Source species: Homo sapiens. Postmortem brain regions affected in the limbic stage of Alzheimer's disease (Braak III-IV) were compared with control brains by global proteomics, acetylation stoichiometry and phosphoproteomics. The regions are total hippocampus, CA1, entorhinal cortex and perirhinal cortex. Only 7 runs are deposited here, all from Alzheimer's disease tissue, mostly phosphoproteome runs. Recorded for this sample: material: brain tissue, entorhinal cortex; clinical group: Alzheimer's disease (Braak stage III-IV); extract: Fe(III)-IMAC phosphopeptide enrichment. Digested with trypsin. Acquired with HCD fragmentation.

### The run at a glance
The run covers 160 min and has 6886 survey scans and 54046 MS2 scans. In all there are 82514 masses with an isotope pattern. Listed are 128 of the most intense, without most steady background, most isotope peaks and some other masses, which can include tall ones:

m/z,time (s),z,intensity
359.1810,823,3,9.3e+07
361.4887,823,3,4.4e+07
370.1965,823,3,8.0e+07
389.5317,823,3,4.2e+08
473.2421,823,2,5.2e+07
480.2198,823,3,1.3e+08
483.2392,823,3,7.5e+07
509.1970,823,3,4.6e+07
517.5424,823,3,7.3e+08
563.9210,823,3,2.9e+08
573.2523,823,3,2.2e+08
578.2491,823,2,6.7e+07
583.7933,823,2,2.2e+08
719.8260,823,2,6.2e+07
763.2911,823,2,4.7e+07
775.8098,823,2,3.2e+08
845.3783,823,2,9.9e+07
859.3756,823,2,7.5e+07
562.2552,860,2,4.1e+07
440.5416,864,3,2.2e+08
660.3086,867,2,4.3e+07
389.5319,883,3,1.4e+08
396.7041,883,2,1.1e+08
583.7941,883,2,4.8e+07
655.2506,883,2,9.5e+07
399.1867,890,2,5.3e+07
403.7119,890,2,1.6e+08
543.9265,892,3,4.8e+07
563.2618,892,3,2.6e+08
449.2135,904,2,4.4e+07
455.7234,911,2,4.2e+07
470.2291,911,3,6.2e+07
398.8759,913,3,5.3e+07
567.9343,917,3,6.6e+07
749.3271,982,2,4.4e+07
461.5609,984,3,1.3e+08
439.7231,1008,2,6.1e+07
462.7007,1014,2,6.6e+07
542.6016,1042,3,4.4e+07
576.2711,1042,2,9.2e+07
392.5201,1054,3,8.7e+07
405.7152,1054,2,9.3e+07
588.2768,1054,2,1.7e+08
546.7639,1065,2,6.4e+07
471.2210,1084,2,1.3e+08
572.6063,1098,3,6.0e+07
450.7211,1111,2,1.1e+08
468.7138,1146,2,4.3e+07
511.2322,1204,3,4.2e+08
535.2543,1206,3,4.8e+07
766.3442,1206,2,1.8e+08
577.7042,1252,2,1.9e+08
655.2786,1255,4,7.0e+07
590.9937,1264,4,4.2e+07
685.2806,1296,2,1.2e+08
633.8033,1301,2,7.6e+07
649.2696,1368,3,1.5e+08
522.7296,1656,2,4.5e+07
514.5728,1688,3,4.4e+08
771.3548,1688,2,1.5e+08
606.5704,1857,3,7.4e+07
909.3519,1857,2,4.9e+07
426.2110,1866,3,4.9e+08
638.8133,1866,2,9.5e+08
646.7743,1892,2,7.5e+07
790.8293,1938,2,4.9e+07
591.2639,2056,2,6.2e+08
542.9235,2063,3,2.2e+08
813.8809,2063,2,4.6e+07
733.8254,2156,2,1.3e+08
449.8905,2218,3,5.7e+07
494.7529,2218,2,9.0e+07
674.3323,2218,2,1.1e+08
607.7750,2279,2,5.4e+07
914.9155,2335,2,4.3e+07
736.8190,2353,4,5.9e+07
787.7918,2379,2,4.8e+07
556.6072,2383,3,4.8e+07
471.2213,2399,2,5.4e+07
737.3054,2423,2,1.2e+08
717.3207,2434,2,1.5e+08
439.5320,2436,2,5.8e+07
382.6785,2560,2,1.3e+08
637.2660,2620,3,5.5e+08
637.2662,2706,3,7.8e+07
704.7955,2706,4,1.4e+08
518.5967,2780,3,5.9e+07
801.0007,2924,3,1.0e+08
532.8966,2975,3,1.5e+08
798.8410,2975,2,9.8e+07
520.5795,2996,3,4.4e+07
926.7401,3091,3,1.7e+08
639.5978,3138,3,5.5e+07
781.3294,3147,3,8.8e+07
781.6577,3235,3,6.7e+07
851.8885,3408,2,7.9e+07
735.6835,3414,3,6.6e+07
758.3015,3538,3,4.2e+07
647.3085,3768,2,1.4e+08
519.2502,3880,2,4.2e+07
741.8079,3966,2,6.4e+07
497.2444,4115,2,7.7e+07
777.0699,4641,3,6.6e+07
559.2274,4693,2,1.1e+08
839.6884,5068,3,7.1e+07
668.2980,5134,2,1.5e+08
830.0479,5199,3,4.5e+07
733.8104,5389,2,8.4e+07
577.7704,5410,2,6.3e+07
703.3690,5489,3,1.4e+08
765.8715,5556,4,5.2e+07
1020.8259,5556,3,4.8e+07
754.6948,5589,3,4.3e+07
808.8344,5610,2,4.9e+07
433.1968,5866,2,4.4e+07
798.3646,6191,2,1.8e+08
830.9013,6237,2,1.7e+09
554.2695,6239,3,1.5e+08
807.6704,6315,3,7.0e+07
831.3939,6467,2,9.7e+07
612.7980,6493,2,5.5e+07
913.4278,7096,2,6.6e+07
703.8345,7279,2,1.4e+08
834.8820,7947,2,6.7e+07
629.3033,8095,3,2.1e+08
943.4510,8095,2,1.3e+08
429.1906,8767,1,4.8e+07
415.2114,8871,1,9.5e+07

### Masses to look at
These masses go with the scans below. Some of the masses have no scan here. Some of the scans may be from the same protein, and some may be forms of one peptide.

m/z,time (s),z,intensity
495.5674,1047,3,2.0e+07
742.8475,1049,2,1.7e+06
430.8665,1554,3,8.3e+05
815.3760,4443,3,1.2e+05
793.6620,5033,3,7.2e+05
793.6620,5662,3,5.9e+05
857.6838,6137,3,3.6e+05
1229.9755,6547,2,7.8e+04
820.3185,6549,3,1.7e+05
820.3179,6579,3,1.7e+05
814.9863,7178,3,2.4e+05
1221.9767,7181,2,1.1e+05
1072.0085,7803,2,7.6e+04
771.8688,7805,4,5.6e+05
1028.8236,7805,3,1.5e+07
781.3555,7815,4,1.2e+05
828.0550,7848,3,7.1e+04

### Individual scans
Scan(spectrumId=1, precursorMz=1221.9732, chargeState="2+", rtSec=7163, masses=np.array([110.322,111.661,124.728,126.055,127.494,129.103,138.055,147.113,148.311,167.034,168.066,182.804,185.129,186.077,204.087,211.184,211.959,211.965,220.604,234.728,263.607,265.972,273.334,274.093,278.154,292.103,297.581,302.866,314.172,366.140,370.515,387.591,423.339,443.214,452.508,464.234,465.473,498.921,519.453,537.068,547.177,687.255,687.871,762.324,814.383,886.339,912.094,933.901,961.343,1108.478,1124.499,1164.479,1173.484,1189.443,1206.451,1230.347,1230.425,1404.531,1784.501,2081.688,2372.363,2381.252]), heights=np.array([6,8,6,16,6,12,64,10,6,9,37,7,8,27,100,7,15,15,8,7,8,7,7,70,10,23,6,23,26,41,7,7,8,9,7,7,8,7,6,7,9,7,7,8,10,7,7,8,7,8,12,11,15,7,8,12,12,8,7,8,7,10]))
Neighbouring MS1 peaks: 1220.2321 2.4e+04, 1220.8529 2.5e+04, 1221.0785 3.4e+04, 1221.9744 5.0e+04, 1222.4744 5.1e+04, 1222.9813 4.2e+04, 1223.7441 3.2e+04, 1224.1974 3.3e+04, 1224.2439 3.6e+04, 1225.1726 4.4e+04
Call: IAELEEEQS(ph)QGSTTNS(ph)DWMK
Est. probability: 85%
Annotation:
mz,ion
147.113,y1
278.154,y2
464.234,y3
961.343,y7
1206.451,y10
185.129,b2
314.172,b3
814.383,b7
129.103,y1-H2O
762.324,y6-H3PO4
1108.478,y10-H3PO4

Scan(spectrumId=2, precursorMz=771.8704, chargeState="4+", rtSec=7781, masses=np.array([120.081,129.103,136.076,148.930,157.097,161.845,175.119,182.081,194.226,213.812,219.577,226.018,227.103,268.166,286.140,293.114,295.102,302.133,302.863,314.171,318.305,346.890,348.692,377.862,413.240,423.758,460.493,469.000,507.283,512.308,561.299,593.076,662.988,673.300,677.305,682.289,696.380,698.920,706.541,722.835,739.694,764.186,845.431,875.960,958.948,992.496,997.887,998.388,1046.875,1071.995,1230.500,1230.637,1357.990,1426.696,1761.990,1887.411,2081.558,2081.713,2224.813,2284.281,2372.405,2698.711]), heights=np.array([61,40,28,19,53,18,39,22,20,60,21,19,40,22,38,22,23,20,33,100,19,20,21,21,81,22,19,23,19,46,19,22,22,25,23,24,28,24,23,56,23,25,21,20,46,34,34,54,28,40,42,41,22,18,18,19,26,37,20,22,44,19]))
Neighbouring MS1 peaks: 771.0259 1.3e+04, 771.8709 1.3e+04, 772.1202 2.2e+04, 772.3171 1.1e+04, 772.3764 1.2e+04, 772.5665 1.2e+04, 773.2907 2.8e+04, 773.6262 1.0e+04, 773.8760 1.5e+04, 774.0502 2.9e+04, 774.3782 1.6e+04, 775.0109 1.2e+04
Call: (ac)-ATVVVEATEPEPSGS(ph)IANPAASTSPSLSHR
Est. probability: 20%
Competing matches: (ac)-ATVVVEATEPEPS(ph)GSIANPAASTSPSLSHR 15%; (ac)-ATVVVEATEPEPSGSIANPAAS(ph)TSPSLSHR 10%; (ac)-ATVVVEATEPEPSGSIANPAASTS(ph)PSLSHR 5%
The doubt is over which residue is modified.
Annotation (first sequence):
mz,ion
175.119,y1
696.380,y6
348.692,y6++
958.948,y19++
1071.995,y21++
314.171,b3
413.240,b4
512.308,b5
286.140,int TSP
302.133,int EAT

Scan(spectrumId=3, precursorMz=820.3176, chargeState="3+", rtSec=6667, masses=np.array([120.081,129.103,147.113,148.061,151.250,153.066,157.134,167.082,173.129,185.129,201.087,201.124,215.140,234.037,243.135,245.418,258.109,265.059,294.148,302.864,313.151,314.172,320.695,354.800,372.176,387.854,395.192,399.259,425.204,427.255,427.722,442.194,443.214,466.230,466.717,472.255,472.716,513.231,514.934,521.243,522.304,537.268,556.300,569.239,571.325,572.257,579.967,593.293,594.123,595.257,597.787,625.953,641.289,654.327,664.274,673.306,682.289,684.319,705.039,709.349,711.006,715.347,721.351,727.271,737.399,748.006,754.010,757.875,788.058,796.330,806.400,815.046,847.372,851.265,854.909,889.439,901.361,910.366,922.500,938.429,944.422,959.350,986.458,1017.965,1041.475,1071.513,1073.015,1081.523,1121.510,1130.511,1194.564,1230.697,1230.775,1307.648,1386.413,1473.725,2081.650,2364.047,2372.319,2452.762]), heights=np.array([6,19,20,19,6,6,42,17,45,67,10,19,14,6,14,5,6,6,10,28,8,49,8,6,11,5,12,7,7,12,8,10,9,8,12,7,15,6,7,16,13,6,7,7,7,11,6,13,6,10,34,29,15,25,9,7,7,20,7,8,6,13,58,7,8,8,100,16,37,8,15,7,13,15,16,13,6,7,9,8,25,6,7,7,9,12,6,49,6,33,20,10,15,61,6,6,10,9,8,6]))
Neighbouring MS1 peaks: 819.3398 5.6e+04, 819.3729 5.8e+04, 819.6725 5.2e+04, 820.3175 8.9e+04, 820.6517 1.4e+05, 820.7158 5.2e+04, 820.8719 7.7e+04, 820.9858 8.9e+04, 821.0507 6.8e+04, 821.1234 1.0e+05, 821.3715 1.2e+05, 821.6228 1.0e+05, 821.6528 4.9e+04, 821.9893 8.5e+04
Call: IAELEEEQSQGS(ph)T(ph)TNSDWM(ox)K
Est. probability: 25%
Competing matches: IAELEEEQS(ph)QGS(ph)TTNSDWM(ox)K 20%; IAELEEEQSQGS(ph)TT(ph)NSDWM(ox)K 20%; IAELEEEQS(ph)QGST(ph)TNSDWM(ox)K 10%
The doubt is over which residue is modified.
Annotation (first sequence):
mz,ion
147.113,y1
294.148,y2
595.257,y4
682.289,y5
796.330,y6
185.129,b2
314.172,b3
427.255,b4
556.300,b5
129.103,y1-H2O
664.274,y5-H2O
157.134,a2
399.259,a4

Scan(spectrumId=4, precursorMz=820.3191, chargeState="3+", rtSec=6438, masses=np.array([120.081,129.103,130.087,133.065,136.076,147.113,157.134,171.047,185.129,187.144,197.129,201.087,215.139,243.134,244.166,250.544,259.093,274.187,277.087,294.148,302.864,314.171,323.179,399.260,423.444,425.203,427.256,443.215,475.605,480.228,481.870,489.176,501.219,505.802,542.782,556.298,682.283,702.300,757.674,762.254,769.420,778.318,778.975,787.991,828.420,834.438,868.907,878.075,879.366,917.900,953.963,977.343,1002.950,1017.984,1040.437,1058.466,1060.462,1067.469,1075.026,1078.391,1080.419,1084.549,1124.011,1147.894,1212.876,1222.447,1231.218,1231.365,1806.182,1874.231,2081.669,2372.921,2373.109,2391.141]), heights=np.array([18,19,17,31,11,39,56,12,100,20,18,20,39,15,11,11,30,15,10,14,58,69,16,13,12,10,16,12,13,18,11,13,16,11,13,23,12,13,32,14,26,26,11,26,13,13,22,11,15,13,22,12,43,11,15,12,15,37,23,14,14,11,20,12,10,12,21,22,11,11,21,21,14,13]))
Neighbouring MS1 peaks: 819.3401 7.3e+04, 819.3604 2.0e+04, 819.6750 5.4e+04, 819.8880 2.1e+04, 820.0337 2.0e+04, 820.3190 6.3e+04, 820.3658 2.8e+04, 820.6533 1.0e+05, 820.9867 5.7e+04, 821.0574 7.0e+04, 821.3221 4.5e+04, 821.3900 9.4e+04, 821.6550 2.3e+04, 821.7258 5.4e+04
Relative to scan 1, the neutral mass is about 16.00 Da heavier. Recurring here: that scan's b2, b3 and y1. Shifted by that mass: scan 1's y2 to 294.148, y3 to 480.228, y7 to 977.343, y10 to 1222.447.
Call: IAELEEEQS(ph)QGSTTNS(ph)DWM(ox)K
Est. probability: 95%
Annotation:
mz,ion
147.113,y1
294.148,y2
480.228,y3
762.254,y5
977.343,y7
489.176,y7++
1078.391,y8
1222.447,y10
185.129,b2
314.171,b3
427.256,b4
556.298,b5
129.103,y1-H2O
130.087,y1-NH3
778.318,y6-H3PO4
879.366,y7-H3PO4
157.134,a2
399.260,a4
443.215,int AELE
501.219,int ELEE

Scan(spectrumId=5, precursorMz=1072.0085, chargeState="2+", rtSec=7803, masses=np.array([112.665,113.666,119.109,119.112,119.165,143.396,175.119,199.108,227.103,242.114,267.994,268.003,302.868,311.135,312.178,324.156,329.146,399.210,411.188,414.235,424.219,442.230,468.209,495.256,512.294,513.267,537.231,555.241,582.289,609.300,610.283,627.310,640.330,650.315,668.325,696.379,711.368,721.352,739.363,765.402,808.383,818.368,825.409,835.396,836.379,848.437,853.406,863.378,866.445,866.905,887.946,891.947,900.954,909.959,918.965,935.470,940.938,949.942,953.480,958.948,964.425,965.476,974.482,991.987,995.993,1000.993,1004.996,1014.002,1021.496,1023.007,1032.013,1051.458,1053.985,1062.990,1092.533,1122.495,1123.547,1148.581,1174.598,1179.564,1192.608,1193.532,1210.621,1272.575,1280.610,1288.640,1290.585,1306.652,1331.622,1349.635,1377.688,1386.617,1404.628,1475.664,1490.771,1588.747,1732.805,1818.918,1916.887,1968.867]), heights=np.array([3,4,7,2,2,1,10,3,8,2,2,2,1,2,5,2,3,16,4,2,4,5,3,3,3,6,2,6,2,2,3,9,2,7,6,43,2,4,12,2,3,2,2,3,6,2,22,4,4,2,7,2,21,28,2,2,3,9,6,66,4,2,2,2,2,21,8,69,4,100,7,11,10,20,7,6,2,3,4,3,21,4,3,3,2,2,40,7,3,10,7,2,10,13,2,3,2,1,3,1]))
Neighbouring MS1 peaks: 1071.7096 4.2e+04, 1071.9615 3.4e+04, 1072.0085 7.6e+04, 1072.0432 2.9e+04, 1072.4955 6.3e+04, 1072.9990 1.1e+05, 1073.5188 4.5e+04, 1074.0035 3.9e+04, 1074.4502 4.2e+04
Call: PEPSGSIANPAASTS(ph)PSLSHR
Est. probability: 90%
Annotation:
mz,ion
175.119,y1
312.178,y2
399.210,y3
512.294,y4
696.379,y6
863.378,y7
964.425,y8
1051.458,y9
1122.495,y10
1193.532,y11
1290.585,y12
1404.628,y13
1475.664,y14
1588.747,y15
1732.805,y17
866.905,y17++
1916.887,y19
958.948,y19++
227.103,b2
324.156,b3
411.188,b4
468.209,b5
555.241,b6
668.325,b7
739.363,b8
853.406,b9
1021.496,b11
1092.533,b12
1179.564,b13
1280.610,b14
1968.867,b20
765.402,y7-H3PO4
866.445,y8-H3PO4
953.480,y9-H3PO4
1192.608,y12-H3PO4
1272.575,y12-H2O
1306.652,y13-H3PO4
1386.617,y13-H2O
1377.688,y14-H3PO4
1490.771,y15-H3PO4
1818.918,y19-H3PO4
909.959,y19-H3PO4++
949.942,y19-H2O++
974.482,y20-H3PO4++
537.231,b6-H2O
650.315,b7-H2O
721.352,b8-H2O
835.396,b9-H2O
836.379,b9-NH3
1349.635,b15-H3PO4
199.108,a2
640.330,a7
711.368,a8
825.409,a9
1023.007,precursor-H3PO4++
1062.990,precursor-H2O++
242.114,int PSG
329.146,int PSGS
442.230,int PSGSI
513.267,int PSGSIA

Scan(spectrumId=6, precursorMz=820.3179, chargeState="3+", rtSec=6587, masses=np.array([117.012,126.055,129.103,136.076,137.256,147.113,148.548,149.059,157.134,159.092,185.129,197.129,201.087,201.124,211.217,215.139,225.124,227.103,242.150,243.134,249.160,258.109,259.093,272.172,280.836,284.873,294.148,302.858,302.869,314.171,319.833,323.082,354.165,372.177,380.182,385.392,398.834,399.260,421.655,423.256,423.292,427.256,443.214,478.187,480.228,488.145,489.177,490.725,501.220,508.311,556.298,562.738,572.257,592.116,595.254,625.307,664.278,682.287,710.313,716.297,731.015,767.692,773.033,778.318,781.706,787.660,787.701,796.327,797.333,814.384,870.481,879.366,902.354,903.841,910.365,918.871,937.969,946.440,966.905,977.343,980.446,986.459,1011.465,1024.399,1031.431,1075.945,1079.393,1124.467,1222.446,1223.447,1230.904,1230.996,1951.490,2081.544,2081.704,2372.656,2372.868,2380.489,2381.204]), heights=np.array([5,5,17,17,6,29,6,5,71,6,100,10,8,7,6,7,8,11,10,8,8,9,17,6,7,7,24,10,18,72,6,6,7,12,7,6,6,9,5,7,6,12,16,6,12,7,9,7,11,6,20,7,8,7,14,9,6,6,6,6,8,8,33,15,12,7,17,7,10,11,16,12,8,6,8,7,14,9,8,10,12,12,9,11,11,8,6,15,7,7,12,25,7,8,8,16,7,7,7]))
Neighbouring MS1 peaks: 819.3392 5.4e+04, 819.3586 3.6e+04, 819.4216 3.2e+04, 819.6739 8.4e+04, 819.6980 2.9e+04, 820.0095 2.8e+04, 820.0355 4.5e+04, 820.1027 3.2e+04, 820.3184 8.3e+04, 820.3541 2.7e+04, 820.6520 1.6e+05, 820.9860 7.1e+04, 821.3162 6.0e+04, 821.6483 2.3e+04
The same precursor as scan 4, but 2 min later. A modification may sit on another residue here, which would move the fragments between the two sites. The peaks in common include scan 4's b4, b5, y1, y2, y3, y7, y7++ and y10.
Call: IAELEEEQS(ph)QGSTT(ph)NSDWM(ox)K
Est. probability: 75%
Competing matches: IAELEEEQS(ph)QGSTTNS(ph)DWM(ox)K 15%
The doubt is over which residue is modified.
Annotation (first sequence):
mz,ion
147.113,y1
294.148,y2
480.228,y3
595.254,y4
682.287,y5
796.327,y6
977.343,y7
489.177,y7++
1222.446,y10
185.129,b2
314.171,b3
427.256,b4
556.298,b5
814.384,b7
129.103,y1-H2O
664.278,y5-H2O
778.318,y6-H2O
879.366,y7-H3PO4
1124.467,y10-H3PO4
562.738,y10-H3PO4++
1024.399,y17-H3PO4++
1011.465,b9-H3PO4
157.134,a2
399.260,a4
787.660,precursor-H3PO4+++
201.087,int AE
215.139,int EL-CO
225.124,int EL-H2O
243.134,int EL
258.109,int EQ
259.093,int EE
354.165,int ELE-H2O
372.177,int ELE
443.214,int AELE
501.220,int ELEE
159.092,imm W
1223.447,y10 M+1

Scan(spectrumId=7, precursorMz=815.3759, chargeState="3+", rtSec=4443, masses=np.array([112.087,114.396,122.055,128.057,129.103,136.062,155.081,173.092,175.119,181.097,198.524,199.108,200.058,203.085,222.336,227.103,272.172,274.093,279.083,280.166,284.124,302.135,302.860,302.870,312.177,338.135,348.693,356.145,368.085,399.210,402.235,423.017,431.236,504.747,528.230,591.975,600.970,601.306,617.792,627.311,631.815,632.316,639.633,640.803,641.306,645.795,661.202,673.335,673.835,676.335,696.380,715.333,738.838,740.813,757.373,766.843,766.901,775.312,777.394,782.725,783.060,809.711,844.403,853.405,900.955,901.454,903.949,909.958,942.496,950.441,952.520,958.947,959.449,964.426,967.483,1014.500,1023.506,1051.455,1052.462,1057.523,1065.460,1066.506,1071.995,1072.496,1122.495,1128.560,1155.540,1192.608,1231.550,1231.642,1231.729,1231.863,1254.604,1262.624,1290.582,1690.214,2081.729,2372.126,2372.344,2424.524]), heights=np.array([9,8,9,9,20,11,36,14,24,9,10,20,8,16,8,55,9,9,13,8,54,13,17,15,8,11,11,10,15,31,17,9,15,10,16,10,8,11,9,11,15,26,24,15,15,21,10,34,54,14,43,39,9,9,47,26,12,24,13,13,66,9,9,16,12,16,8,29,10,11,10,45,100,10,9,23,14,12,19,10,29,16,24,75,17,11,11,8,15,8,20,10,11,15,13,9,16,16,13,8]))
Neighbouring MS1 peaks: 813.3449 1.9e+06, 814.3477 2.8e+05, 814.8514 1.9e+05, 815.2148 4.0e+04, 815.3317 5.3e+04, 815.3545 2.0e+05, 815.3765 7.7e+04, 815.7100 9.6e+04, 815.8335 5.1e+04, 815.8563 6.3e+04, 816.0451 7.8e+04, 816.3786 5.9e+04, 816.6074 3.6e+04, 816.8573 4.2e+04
Compared with scan 5, the neutral mass is about 301.10 Da heavier. Shared peaks include scan 5's y2, y3, y6, y8, y9, y10, y12 and y19++.
Call: ATEPEPSGSIANPAASTS(ph)PSLSHR
Est. probability: 75%
Competing matches: ATEPEPSGSIANPAAST(ph)SPSLSHR 10%
The doubt is over which residue is modified.
Annotation (first sequence):
mz,ion
175.119,y1
312.177,y2
399.210,y3
696.380,y6
348.693,y6++
964.426,y8
1051.455,y9
1122.495,y10
1290.582,y12
645.795,y12++
958.947,y19++
1071.995,y21++
173.092,b2
302.135,b3
528.230,b5
1192.608,y12-H3PO4
909.958,y19-H3PO4++
950.441,y19-NH3++
155.081,b2-H2O
284.124,b3-H2O
338.135,int EPE-H2O
356.145,int EPE
112.087,imm R-NH3
959.449,y19++ M+1

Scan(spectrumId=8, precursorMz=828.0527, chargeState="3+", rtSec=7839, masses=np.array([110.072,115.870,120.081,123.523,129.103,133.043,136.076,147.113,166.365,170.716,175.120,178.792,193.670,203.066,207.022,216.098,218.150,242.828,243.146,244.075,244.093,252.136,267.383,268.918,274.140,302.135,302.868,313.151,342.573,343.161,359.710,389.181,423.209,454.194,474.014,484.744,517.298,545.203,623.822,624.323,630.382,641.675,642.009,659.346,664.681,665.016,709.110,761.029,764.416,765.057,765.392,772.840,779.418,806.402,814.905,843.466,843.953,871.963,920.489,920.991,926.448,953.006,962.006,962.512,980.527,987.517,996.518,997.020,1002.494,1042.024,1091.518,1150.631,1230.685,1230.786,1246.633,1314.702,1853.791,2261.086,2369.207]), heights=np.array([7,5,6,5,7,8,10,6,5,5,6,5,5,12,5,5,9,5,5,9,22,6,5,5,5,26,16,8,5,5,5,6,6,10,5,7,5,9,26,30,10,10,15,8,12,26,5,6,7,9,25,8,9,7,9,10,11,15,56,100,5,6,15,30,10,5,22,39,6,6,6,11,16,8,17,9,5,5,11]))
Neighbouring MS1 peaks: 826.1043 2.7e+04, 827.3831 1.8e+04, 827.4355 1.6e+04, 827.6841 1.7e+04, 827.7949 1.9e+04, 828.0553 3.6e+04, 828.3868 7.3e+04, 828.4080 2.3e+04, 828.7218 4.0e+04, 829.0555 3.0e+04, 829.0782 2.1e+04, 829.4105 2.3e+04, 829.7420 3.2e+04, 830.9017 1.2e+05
Call: SDVC(cam)T(ph)PGGTTIYGLHALEQGGLR
Est. probability: 99%
Annotation:
mz,ion
175.120,y1
659.346,y6
843.466,y8
980.527,y9
1150.631,y11
764.416,y14++
871.963,y17++
920.489,y18++
203.066,b2
302.135,b3
962.512,y9-H2O
962.006,y19-H3PO4++
1042.024,y20-H3PO4++
545.203,b5-H3PO4
274.140,a3
216.098,int GGT
313.151,int PGGT
110.072,imm H
133.043,imm C(cam)
136.076,imm Y
920.991,y18++ M+1

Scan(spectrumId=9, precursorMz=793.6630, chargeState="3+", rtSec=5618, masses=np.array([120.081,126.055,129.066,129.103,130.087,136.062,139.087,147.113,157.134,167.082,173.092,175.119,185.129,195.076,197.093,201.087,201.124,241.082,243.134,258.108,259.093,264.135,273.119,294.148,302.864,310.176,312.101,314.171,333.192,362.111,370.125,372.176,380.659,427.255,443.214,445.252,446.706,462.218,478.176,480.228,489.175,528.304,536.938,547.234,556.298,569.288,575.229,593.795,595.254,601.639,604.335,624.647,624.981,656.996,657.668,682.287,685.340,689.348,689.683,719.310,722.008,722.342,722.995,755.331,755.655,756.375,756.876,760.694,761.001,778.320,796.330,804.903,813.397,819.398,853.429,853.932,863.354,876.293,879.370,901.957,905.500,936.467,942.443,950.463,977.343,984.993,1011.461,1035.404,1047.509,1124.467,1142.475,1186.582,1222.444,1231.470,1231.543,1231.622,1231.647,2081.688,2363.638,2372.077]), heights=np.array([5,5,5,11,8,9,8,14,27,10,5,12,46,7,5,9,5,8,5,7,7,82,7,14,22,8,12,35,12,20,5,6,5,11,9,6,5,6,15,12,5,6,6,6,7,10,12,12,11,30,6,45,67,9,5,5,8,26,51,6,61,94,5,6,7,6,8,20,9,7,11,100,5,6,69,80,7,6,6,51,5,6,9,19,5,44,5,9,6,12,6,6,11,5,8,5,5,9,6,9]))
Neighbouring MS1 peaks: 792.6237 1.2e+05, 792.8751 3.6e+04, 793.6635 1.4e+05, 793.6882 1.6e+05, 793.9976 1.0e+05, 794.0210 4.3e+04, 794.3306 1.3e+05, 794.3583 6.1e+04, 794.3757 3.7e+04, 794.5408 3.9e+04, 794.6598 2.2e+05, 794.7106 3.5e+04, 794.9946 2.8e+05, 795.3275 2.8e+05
Compared with scan 4, this peptide measures about 79.97 Da lighter. The peaks in common include scan 4's b4, b5, y1, y2, y3, y7, y7++ and y10. Moved by the same mass: scan 4's y5 to 682.287.
Call: IAELEEEQSQGSTT(ph)NSDWM(ox)K
Est. probability: 85%
Competing matches: IAELEEEQSQGSTTNS(ph)DWM(ox)K 10%
The doubt is over which residue is modified.
Annotation (first sequence):
mz,ion
147.113,y1
294.148,y2
480.228,y3
595.254,y4
682.287,y5
796.330,y6
977.343,y7
489.175,y7++
1222.444,y10
185.129,b2
314.171,b3
427.255,b4
556.298,b5
685.340,b6
942.443,b8
129.103,y1-H2O
130.087,y1-NH3
462.218,y3-H2O
778.320,y6-H2O
879.370,y7-H3PO4
1124.467,y10-H3PO4
863.354,y15-H3PO4++
1011.461,b9-H2O
157.134,a2
528.304,a5
761.001,precursor-H3PO4+++

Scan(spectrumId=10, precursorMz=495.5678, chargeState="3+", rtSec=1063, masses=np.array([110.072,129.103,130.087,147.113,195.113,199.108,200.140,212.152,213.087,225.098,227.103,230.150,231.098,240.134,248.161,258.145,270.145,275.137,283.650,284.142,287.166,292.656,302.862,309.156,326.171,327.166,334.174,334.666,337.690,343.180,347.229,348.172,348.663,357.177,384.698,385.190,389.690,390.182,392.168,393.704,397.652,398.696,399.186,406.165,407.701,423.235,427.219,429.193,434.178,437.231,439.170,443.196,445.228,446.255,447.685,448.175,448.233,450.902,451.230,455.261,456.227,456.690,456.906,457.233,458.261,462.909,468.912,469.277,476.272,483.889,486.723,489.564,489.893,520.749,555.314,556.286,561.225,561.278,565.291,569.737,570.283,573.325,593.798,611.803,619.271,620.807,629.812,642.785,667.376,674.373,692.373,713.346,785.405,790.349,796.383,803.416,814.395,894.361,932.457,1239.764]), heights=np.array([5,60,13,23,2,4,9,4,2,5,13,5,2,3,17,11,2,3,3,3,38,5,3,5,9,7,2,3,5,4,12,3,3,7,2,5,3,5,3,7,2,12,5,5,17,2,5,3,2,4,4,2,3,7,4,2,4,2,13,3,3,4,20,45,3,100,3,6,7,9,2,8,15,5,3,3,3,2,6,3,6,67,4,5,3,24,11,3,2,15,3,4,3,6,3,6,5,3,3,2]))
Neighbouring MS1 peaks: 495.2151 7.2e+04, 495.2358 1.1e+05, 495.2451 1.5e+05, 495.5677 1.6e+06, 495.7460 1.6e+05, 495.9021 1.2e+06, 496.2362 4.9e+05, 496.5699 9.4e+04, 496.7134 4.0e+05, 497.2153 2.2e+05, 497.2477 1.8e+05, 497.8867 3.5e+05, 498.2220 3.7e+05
Call: KES(ph)KEETPEVTK
Est. probability: 99%
Annotation:
mz,ion
147.113,y1
248.161,y2
347.229,y3
476.272,y4
573.325,y5
287.166,y5++
674.373,y6
337.690,y6++
803.416,y7
932.457,y8
258.145,b2
406.165,b6++
456.690,b7++
569.737,b9++
619.271,b10++
129.103,y1-H2O
130.087,y1-NH3
458.261,y4-H2O
555.314,y5-H2O
785.405,y7-H2O
565.291,y10-H3PO4++
629.812,y11-H3PO4++
240.134,b2-H2O
327.166,b3-H3PO4
455.261,b4-H3PO4
292.656,b5-H3PO4++
713.346,b6-H3PO4
357.177,b6-H3PO4++
397.652,b6-NH3++
814.395,b7-H3PO4
894.361,b7-H2O
407.701,b7-H3PO4++
447.685,b7-H2O++
448.175,b7-NH3++
456.227,b8-H3PO4++
520.749,b9-H3PO4++
561.225,b9-NH3++
570.283,b10-H3PO4++
620.807,b11-H3PO4++
230.150,a2
462.909,precursor-H3PO4+++
489.564,precursor-H2O+++
489.893,precursor-NH3+++
199.108,int TP
213.087,int ET-H2O
227.103,int PE
231.098,int ET
326.171,int PEV
427.219,int TPEV

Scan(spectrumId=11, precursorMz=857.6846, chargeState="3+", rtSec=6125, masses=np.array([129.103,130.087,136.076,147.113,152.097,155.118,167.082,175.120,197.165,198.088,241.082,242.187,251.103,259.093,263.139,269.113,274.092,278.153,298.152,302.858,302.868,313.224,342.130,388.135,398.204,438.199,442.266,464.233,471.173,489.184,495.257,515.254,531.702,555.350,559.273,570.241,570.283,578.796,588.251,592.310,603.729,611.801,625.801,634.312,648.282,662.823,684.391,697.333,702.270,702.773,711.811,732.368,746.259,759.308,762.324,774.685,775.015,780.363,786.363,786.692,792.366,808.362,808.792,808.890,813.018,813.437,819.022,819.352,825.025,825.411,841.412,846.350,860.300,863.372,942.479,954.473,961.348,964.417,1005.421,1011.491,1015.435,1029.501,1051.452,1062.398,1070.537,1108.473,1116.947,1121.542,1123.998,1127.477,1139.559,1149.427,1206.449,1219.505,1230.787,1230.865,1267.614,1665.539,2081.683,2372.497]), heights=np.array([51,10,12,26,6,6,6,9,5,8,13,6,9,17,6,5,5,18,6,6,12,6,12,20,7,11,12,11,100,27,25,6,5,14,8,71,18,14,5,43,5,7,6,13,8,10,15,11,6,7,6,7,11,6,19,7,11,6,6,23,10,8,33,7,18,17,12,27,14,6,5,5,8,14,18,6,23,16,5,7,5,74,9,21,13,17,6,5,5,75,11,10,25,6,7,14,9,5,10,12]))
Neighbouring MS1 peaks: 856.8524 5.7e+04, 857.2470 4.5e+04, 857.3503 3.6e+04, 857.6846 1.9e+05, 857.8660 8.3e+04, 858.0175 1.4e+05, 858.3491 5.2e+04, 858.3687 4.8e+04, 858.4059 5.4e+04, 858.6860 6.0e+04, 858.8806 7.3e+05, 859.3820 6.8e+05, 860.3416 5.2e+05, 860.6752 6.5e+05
Relative to scan 1, the neutral mass is about 128.10 Da heavier. Recurring here: scan 1's y1, y2, y3, y7 and y10. Shifted by that mass: that scan's b2 to 313.224 (b3 here), b3 to 442.266 (b4 here), b7 to 942.479 (b8 here).
Call: KIAELEEEQS(ph)QGSTTNS(ph)DWMK
Est. probability: 99%
Annotation:
mz,ion
147.113,y1
278.153,y2
464.233,y3
746.259,y5
860.300,y6
961.348,y7
1062.398,y8
531.702,y8++
1149.427,y9
1206.449,y10
603.729,y10++
242.187,b2
313.224,b3
442.266,b4
555.350,b5
684.391,b6
813.437,b7
942.479,b8
1070.537,b9
711.811,b12++
129.103,y1-H2O
130.087,y1-NH3
648.282,y5-H3PO4
762.324,y6-H3PO4
863.372,y7-H3PO4
964.417,y8-H3PO4
1051.452,y9-H3PO4
1108.473,y10-H3PO4
702.270,y12-H3PO4++
1139.559,b10-H3PO4
570.283,b10-H3PO4++
1267.614,b11-H3PO4
634.312,b11-H3PO4++
662.823,b12-H3PO4++
1005.421,b18-H3PO4++
825.025,precursor-H3PO4+++
388.135,int EEE
702.773,y12-H3PO4++ M+1

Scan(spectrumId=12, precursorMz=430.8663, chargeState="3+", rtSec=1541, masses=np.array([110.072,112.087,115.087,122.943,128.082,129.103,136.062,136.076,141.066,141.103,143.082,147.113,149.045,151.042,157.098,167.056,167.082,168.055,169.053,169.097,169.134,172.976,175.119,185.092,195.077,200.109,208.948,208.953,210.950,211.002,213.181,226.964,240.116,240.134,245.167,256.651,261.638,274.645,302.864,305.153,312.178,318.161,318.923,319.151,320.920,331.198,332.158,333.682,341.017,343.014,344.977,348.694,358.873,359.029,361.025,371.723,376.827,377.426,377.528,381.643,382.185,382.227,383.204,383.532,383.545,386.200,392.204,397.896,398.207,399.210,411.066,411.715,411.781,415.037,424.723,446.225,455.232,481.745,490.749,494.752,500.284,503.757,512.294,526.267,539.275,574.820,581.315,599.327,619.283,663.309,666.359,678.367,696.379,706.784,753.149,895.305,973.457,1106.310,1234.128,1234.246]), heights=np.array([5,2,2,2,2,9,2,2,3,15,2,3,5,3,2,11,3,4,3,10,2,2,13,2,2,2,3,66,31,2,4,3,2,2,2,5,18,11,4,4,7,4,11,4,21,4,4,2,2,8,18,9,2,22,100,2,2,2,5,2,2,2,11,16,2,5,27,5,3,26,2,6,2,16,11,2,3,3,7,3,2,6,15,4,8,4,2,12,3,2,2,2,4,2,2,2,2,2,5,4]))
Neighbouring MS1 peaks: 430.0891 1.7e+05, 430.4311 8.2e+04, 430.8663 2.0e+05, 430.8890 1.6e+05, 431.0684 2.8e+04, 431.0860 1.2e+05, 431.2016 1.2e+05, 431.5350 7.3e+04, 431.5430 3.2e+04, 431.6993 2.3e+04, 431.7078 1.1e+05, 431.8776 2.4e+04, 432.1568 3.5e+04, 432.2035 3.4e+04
Compared with scan 5, the neutral mass is about 852.43 Da lighter. The peaks in common include that scan's y1, y2, y3, y4 and y6.
Call: PAASTS(ph)PSLSHR
Est. probability: 75%
Competing matches: PAAS(ph)TSPSLSHR 20%
The doubt is over which residue is modified.
Annotation (first sequence):
mz,ion
175.119,y1
312.178,y2
399.210,y3
200.109,y3++
512.294,y4
256.651,y4++
599.327,y5
696.379,y6
348.694,y6++
169.097,b2
240.134,b3
382.185,y3-NH3
581.315,y5-H2O
678.367,y6-H2O
383.204,y7-H3PO4++
141.103,a2
398.207,precursor-H3PO4+++
110.072,imm H
112.087,imm R-NH3

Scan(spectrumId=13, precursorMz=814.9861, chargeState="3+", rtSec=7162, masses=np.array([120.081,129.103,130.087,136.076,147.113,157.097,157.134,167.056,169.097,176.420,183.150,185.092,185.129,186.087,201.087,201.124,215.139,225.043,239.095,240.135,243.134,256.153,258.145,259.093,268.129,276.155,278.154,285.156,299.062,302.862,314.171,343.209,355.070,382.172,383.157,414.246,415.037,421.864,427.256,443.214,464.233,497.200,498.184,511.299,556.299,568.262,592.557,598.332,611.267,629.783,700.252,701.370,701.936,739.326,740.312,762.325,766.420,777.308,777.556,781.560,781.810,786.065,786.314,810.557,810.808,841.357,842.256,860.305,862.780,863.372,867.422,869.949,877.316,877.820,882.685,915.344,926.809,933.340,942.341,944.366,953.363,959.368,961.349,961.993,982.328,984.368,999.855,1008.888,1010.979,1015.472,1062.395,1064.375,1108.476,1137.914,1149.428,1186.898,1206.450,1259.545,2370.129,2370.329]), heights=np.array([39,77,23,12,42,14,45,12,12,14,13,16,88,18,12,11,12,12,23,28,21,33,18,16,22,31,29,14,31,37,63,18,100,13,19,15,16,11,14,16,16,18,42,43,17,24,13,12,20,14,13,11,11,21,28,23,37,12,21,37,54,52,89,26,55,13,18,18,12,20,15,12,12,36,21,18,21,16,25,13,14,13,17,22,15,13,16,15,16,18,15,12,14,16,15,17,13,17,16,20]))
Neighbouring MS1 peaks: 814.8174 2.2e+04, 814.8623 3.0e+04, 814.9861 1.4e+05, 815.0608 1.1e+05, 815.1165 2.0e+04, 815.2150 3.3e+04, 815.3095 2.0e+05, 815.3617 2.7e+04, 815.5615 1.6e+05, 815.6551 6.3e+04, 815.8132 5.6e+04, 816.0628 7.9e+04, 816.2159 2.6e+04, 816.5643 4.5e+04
Same neutral mass as scan 1, at another charge and at about the same time. Recurring here: scan 1's b2, b3, y1, y2, y3, y7 and y10.
Call: IAELEEEQS(ph)QGSTTNS(ph)DWMK
Est. probability: 99%
Annotation:
mz,ion
147.113,y1
278.154,y2
464.233,y3
860.305,y6
961.349,y7
1062.395,y8
1149.428,y9
1206.450,y10
185.129,b2
314.171,b3
427.256,b4
556.299,b5
129.103,y1-H2O
130.087,y1-NH3
762.325,y6-H3PO4
863.372,y7-H3PO4
1108.476,y10-H3PO4
999.855,y16-H2O++
157.134,a2
443.214,int AELE

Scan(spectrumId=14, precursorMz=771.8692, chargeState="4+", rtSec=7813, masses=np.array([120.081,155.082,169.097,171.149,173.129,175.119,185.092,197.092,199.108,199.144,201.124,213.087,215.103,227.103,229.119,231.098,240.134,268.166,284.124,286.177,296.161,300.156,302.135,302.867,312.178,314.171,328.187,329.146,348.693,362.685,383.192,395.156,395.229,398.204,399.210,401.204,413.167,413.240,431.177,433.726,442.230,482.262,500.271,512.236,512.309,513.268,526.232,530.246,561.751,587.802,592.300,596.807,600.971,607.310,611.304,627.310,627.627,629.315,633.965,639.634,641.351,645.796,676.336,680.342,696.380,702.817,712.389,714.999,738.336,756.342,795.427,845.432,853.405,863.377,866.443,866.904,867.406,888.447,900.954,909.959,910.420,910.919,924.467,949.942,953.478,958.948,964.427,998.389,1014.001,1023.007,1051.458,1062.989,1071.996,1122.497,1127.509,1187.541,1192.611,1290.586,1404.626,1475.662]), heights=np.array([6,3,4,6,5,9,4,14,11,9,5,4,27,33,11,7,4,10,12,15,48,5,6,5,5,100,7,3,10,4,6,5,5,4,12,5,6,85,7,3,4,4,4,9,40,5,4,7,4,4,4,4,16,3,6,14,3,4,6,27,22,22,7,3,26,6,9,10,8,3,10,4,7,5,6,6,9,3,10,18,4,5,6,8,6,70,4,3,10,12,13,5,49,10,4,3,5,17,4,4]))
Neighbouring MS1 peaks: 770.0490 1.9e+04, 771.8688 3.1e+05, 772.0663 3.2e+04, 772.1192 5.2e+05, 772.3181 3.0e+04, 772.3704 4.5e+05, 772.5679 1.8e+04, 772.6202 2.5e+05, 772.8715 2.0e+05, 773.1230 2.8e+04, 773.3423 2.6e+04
Against scan 5, the neutral mass is about 941.45 Da heavier. Shared peaks include scan 5's y8, y9, y10, y12, y13, y14, y17++ and y19++.
Call: (ac)-ATVVVEATEPEPSGSIANPAASTS(ph)PSLSHR
Est. probability: 95%
Annotation:
mz,ion
175.119,y1
312.178,y2
399.210,y3
696.380,y6
348.693,y6++
863.377,y7
964.427,y8
1051.458,y9
526.232,y9++
1122.497,y10
561.751,y10++
1290.586,y12
645.796,y12++
1404.626,y13
702.817,y13++
1475.662,y14
738.336,y14++
866.904,y17++
910.420,y18++
958.948,y19++
639.634,y19+++
1071.996,y21++
714.999,y21+++
215.103,b2
314.171,b3
413.240,b4
512.309,b5
641.351,b6
712.389,b7
866.443,y8-H3PO4
433.726,y8-H3PO4++
953.478,y9-H3PO4
1192.611,y12-H3PO4
596.807,y12-H3PO4++
909.959,y19-H3PO4++
949.942,y19-H2O++
1023.007,y21-H3PO4++
1062.989,y21-H2O++
1127.509,y22-H2O++
197.092,b2-H2O
296.161,b3-H2O
395.229,b4-H2O
795.427,b8-H2O
924.467,b9-H2O
286.177,a3
169.097,int PA
171.149,int VV-CO
173.129,int TV-CO
185.092,int PS
199.108,int EP-CO
199.144,int VV
201.124,int TV
213.087,int TE-H2O
227.103,int EP
229.119,int VE
231.098,int TE
240.134,int PAA
284.124,int EAT-H2O
300.156,int VEA
302.135,int EAT
328.187,int VVE
329.146,int PSGS
401.204,int VEAT
431.177,int EATE
442.230,int PSGSI
513.268,int PSGSIA
867.406,y17++ M+1
910.919,y18++ M+1

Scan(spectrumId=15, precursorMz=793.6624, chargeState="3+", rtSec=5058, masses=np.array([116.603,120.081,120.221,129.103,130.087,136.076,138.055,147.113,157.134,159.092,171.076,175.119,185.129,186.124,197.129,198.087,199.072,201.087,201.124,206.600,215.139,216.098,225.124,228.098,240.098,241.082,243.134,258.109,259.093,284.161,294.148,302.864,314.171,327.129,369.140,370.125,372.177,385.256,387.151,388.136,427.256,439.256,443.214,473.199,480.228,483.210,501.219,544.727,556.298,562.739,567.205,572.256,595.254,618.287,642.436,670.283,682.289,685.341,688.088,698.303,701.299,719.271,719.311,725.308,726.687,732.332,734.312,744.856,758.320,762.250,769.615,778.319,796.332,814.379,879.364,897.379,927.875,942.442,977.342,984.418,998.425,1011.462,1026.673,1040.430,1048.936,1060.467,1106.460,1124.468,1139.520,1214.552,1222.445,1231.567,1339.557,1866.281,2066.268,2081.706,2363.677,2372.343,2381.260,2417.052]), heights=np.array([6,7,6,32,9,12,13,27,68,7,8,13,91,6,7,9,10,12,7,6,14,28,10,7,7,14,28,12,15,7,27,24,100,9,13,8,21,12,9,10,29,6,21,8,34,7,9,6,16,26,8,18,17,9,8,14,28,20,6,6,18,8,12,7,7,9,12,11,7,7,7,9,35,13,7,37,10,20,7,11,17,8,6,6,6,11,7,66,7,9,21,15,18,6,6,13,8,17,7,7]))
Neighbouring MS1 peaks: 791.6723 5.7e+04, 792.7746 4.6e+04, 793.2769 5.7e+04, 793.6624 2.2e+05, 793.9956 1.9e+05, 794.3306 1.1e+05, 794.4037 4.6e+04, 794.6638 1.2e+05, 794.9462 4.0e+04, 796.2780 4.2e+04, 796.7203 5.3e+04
The same precursor as scan 9, but 9 min earlier. A modification may sit on another residue here, which would move the fragments between the two sites. Shared peaks include that scan's b8, y1, y2, y3, y4, y5, y6 and y10.
Call: IAELEEEQSQGS(ph)TTNSDWM(ox)K
Est. probability: 99%
Annotation:
mz,ion
147.113,y1
294.148,y2
480.228,y3
595.254,y4
682.289,y5
796.332,y6
897.379,y7
998.425,y8
1222.445,y10
719.271,y12++
185.129,b2
314.171,b3
427.256,b4
556.298,b5
685.341,b6
814.379,b7
942.442,b8
1214.552,b11
129.103,y1-H2O
130.087,y1-NH3
618.287,y5-CH4SO
732.332,y6-CH4SO
778.319,y6-H2O
879.364,y7-H2O
1124.468,y10-H3PO4
562.739,y10-H3PO4++
1339.557,y12-H3PO4
670.283,y12-H3PO4++
734.312,y13-H3PO4++
927.875,y16-H3PO4++
984.418,y17-H3PO4++
1048.936,y18-H3PO4++
1011.462,b9-H2O
1139.520,b10-H2O
157.134,a2
198.087,int QS-H2O
201.087,int AE
215.139,int EL-CO
216.098,int QS
225.124,int EL-H2O
240.098,int EQ-H2O
241.082,int EE-H2O
243.134,int EL
258.109,int EQ
259.093,int EE
369.140,int EEQ-H2O
370.125,int EEE-H2O
372.177,int ELE
387.151,int EEQ
388.136,int EEE
443.214,int AELE
473.199,int EQSQ
501.219,int ELEE
159.092,imm W

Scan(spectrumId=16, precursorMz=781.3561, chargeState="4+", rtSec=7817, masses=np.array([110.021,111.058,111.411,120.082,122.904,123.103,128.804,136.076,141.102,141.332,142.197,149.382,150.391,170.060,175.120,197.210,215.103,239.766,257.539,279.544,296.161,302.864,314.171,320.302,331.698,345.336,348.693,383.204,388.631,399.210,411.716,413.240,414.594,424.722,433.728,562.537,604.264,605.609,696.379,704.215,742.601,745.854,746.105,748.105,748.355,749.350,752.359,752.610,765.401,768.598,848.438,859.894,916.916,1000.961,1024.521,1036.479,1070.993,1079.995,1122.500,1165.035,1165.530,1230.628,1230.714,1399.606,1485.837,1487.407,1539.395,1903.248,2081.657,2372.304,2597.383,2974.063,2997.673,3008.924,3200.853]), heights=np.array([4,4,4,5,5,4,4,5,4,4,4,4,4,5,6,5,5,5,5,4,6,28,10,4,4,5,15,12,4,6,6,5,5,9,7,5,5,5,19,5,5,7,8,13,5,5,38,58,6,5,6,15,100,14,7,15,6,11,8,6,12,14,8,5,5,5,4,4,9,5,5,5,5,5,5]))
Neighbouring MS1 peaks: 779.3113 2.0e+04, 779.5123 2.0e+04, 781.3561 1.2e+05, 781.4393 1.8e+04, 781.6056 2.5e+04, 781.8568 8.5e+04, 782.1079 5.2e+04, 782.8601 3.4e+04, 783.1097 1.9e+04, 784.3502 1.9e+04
Call: AT(ph)VVVEATEPEPSGSIANPAASTS(ph)PSLSHR
Est. probability: 25%
Competing matches: ATVVVEATEPEPSGS(ph)IANPAASTS(ph)PSLSHR 10%; ATVVVEATEPEPS(ph)GSIANPAASTS(ph)PSLSHR 10%; ATVVVEAT(ph)EPEPSGSIANPAASTS(ph)PSLSHR 10%
The doubt is over which residue is modified.
Annotation (first sequence):
mz,ion
175.120,y1
399.210,y3
696.379,y6
348.693,y6++
1122.500,y10
765.401,y7-H3PO4
383.204,y7-H3PO4++
433.728,y8-H3PO4++
1024.521,y10-H3PO4

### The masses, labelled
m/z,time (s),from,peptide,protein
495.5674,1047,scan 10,KES(ph)KEETPEVTK,MAP1B
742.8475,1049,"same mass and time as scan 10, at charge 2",KES(ph)KEETPEVTK,MAP1B
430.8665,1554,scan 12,PAASTS(ph)PSLSHR (site uncertain),MAP1B
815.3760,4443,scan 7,ATEPEPSGSIANPAASTS(ph)PSLSHR (site uncertain),MAP1B
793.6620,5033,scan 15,IAELEEEQSQGS(ph)TTNSDWM(ox)K,MAP1B
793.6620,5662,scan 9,IAELEEEQSQGSTT(ph)NSDWM(ox)K (site uncertain),MAP1B
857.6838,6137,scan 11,KIAELEEEQS(ph)QGSTTNS(ph)DWMK,MAP1B
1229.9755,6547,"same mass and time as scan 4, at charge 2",IAELEEEQS(ph)QGSTTNS(ph)DWM(ox)K,MAP1B
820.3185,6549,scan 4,IAELEEEQS(ph)QGSTTNS(ph)DWM(ox)K,MAP1B
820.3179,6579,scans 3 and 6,IAELEEEQS(ph)QGSTT(ph)NSDWM(ox)K (site uncertain),MAP1B
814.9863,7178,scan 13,IAELEEEQS(ph)QGSTTNS(ph)DWMK,MAP1B
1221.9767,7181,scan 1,IAELEEEQS(ph)QGSTTNS(ph)DWMK,MAP1B
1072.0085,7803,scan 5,PEPSGSIANPAASTS(ph)PSLSHR,MAP1B
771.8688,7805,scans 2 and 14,(ac)-ATVVVEATEPEPSGSIANPAASTS(ph)PSLSHR,MAP1B
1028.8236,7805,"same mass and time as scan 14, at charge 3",(ac)-ATVVVEATEPEPSGSIANPAASTS(ph)PSLSHR,MAP1B
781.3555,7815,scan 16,AT(ph)VVVEATEPEPSGSIANPAASTS(ph)PSLSHR (only a guess),"MAP1B, if the peptide is right"
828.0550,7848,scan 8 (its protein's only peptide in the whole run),SDVC(cam)T(ph)PGGTTIYGLHALEQGGLR,PYCR3 (rests on one peptide)

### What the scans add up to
- Scans 1, 4, 5, 6, 7, 9, 10, 11, 12, 13, 14 and 15: 7 peptides of Microtubule-associated protein 1B (MAP1B, P46821). These scans cover residues 2-31, 327-347 and 559-570 of its 2468 residues. Scans 2, 3 and 16 may belong here too.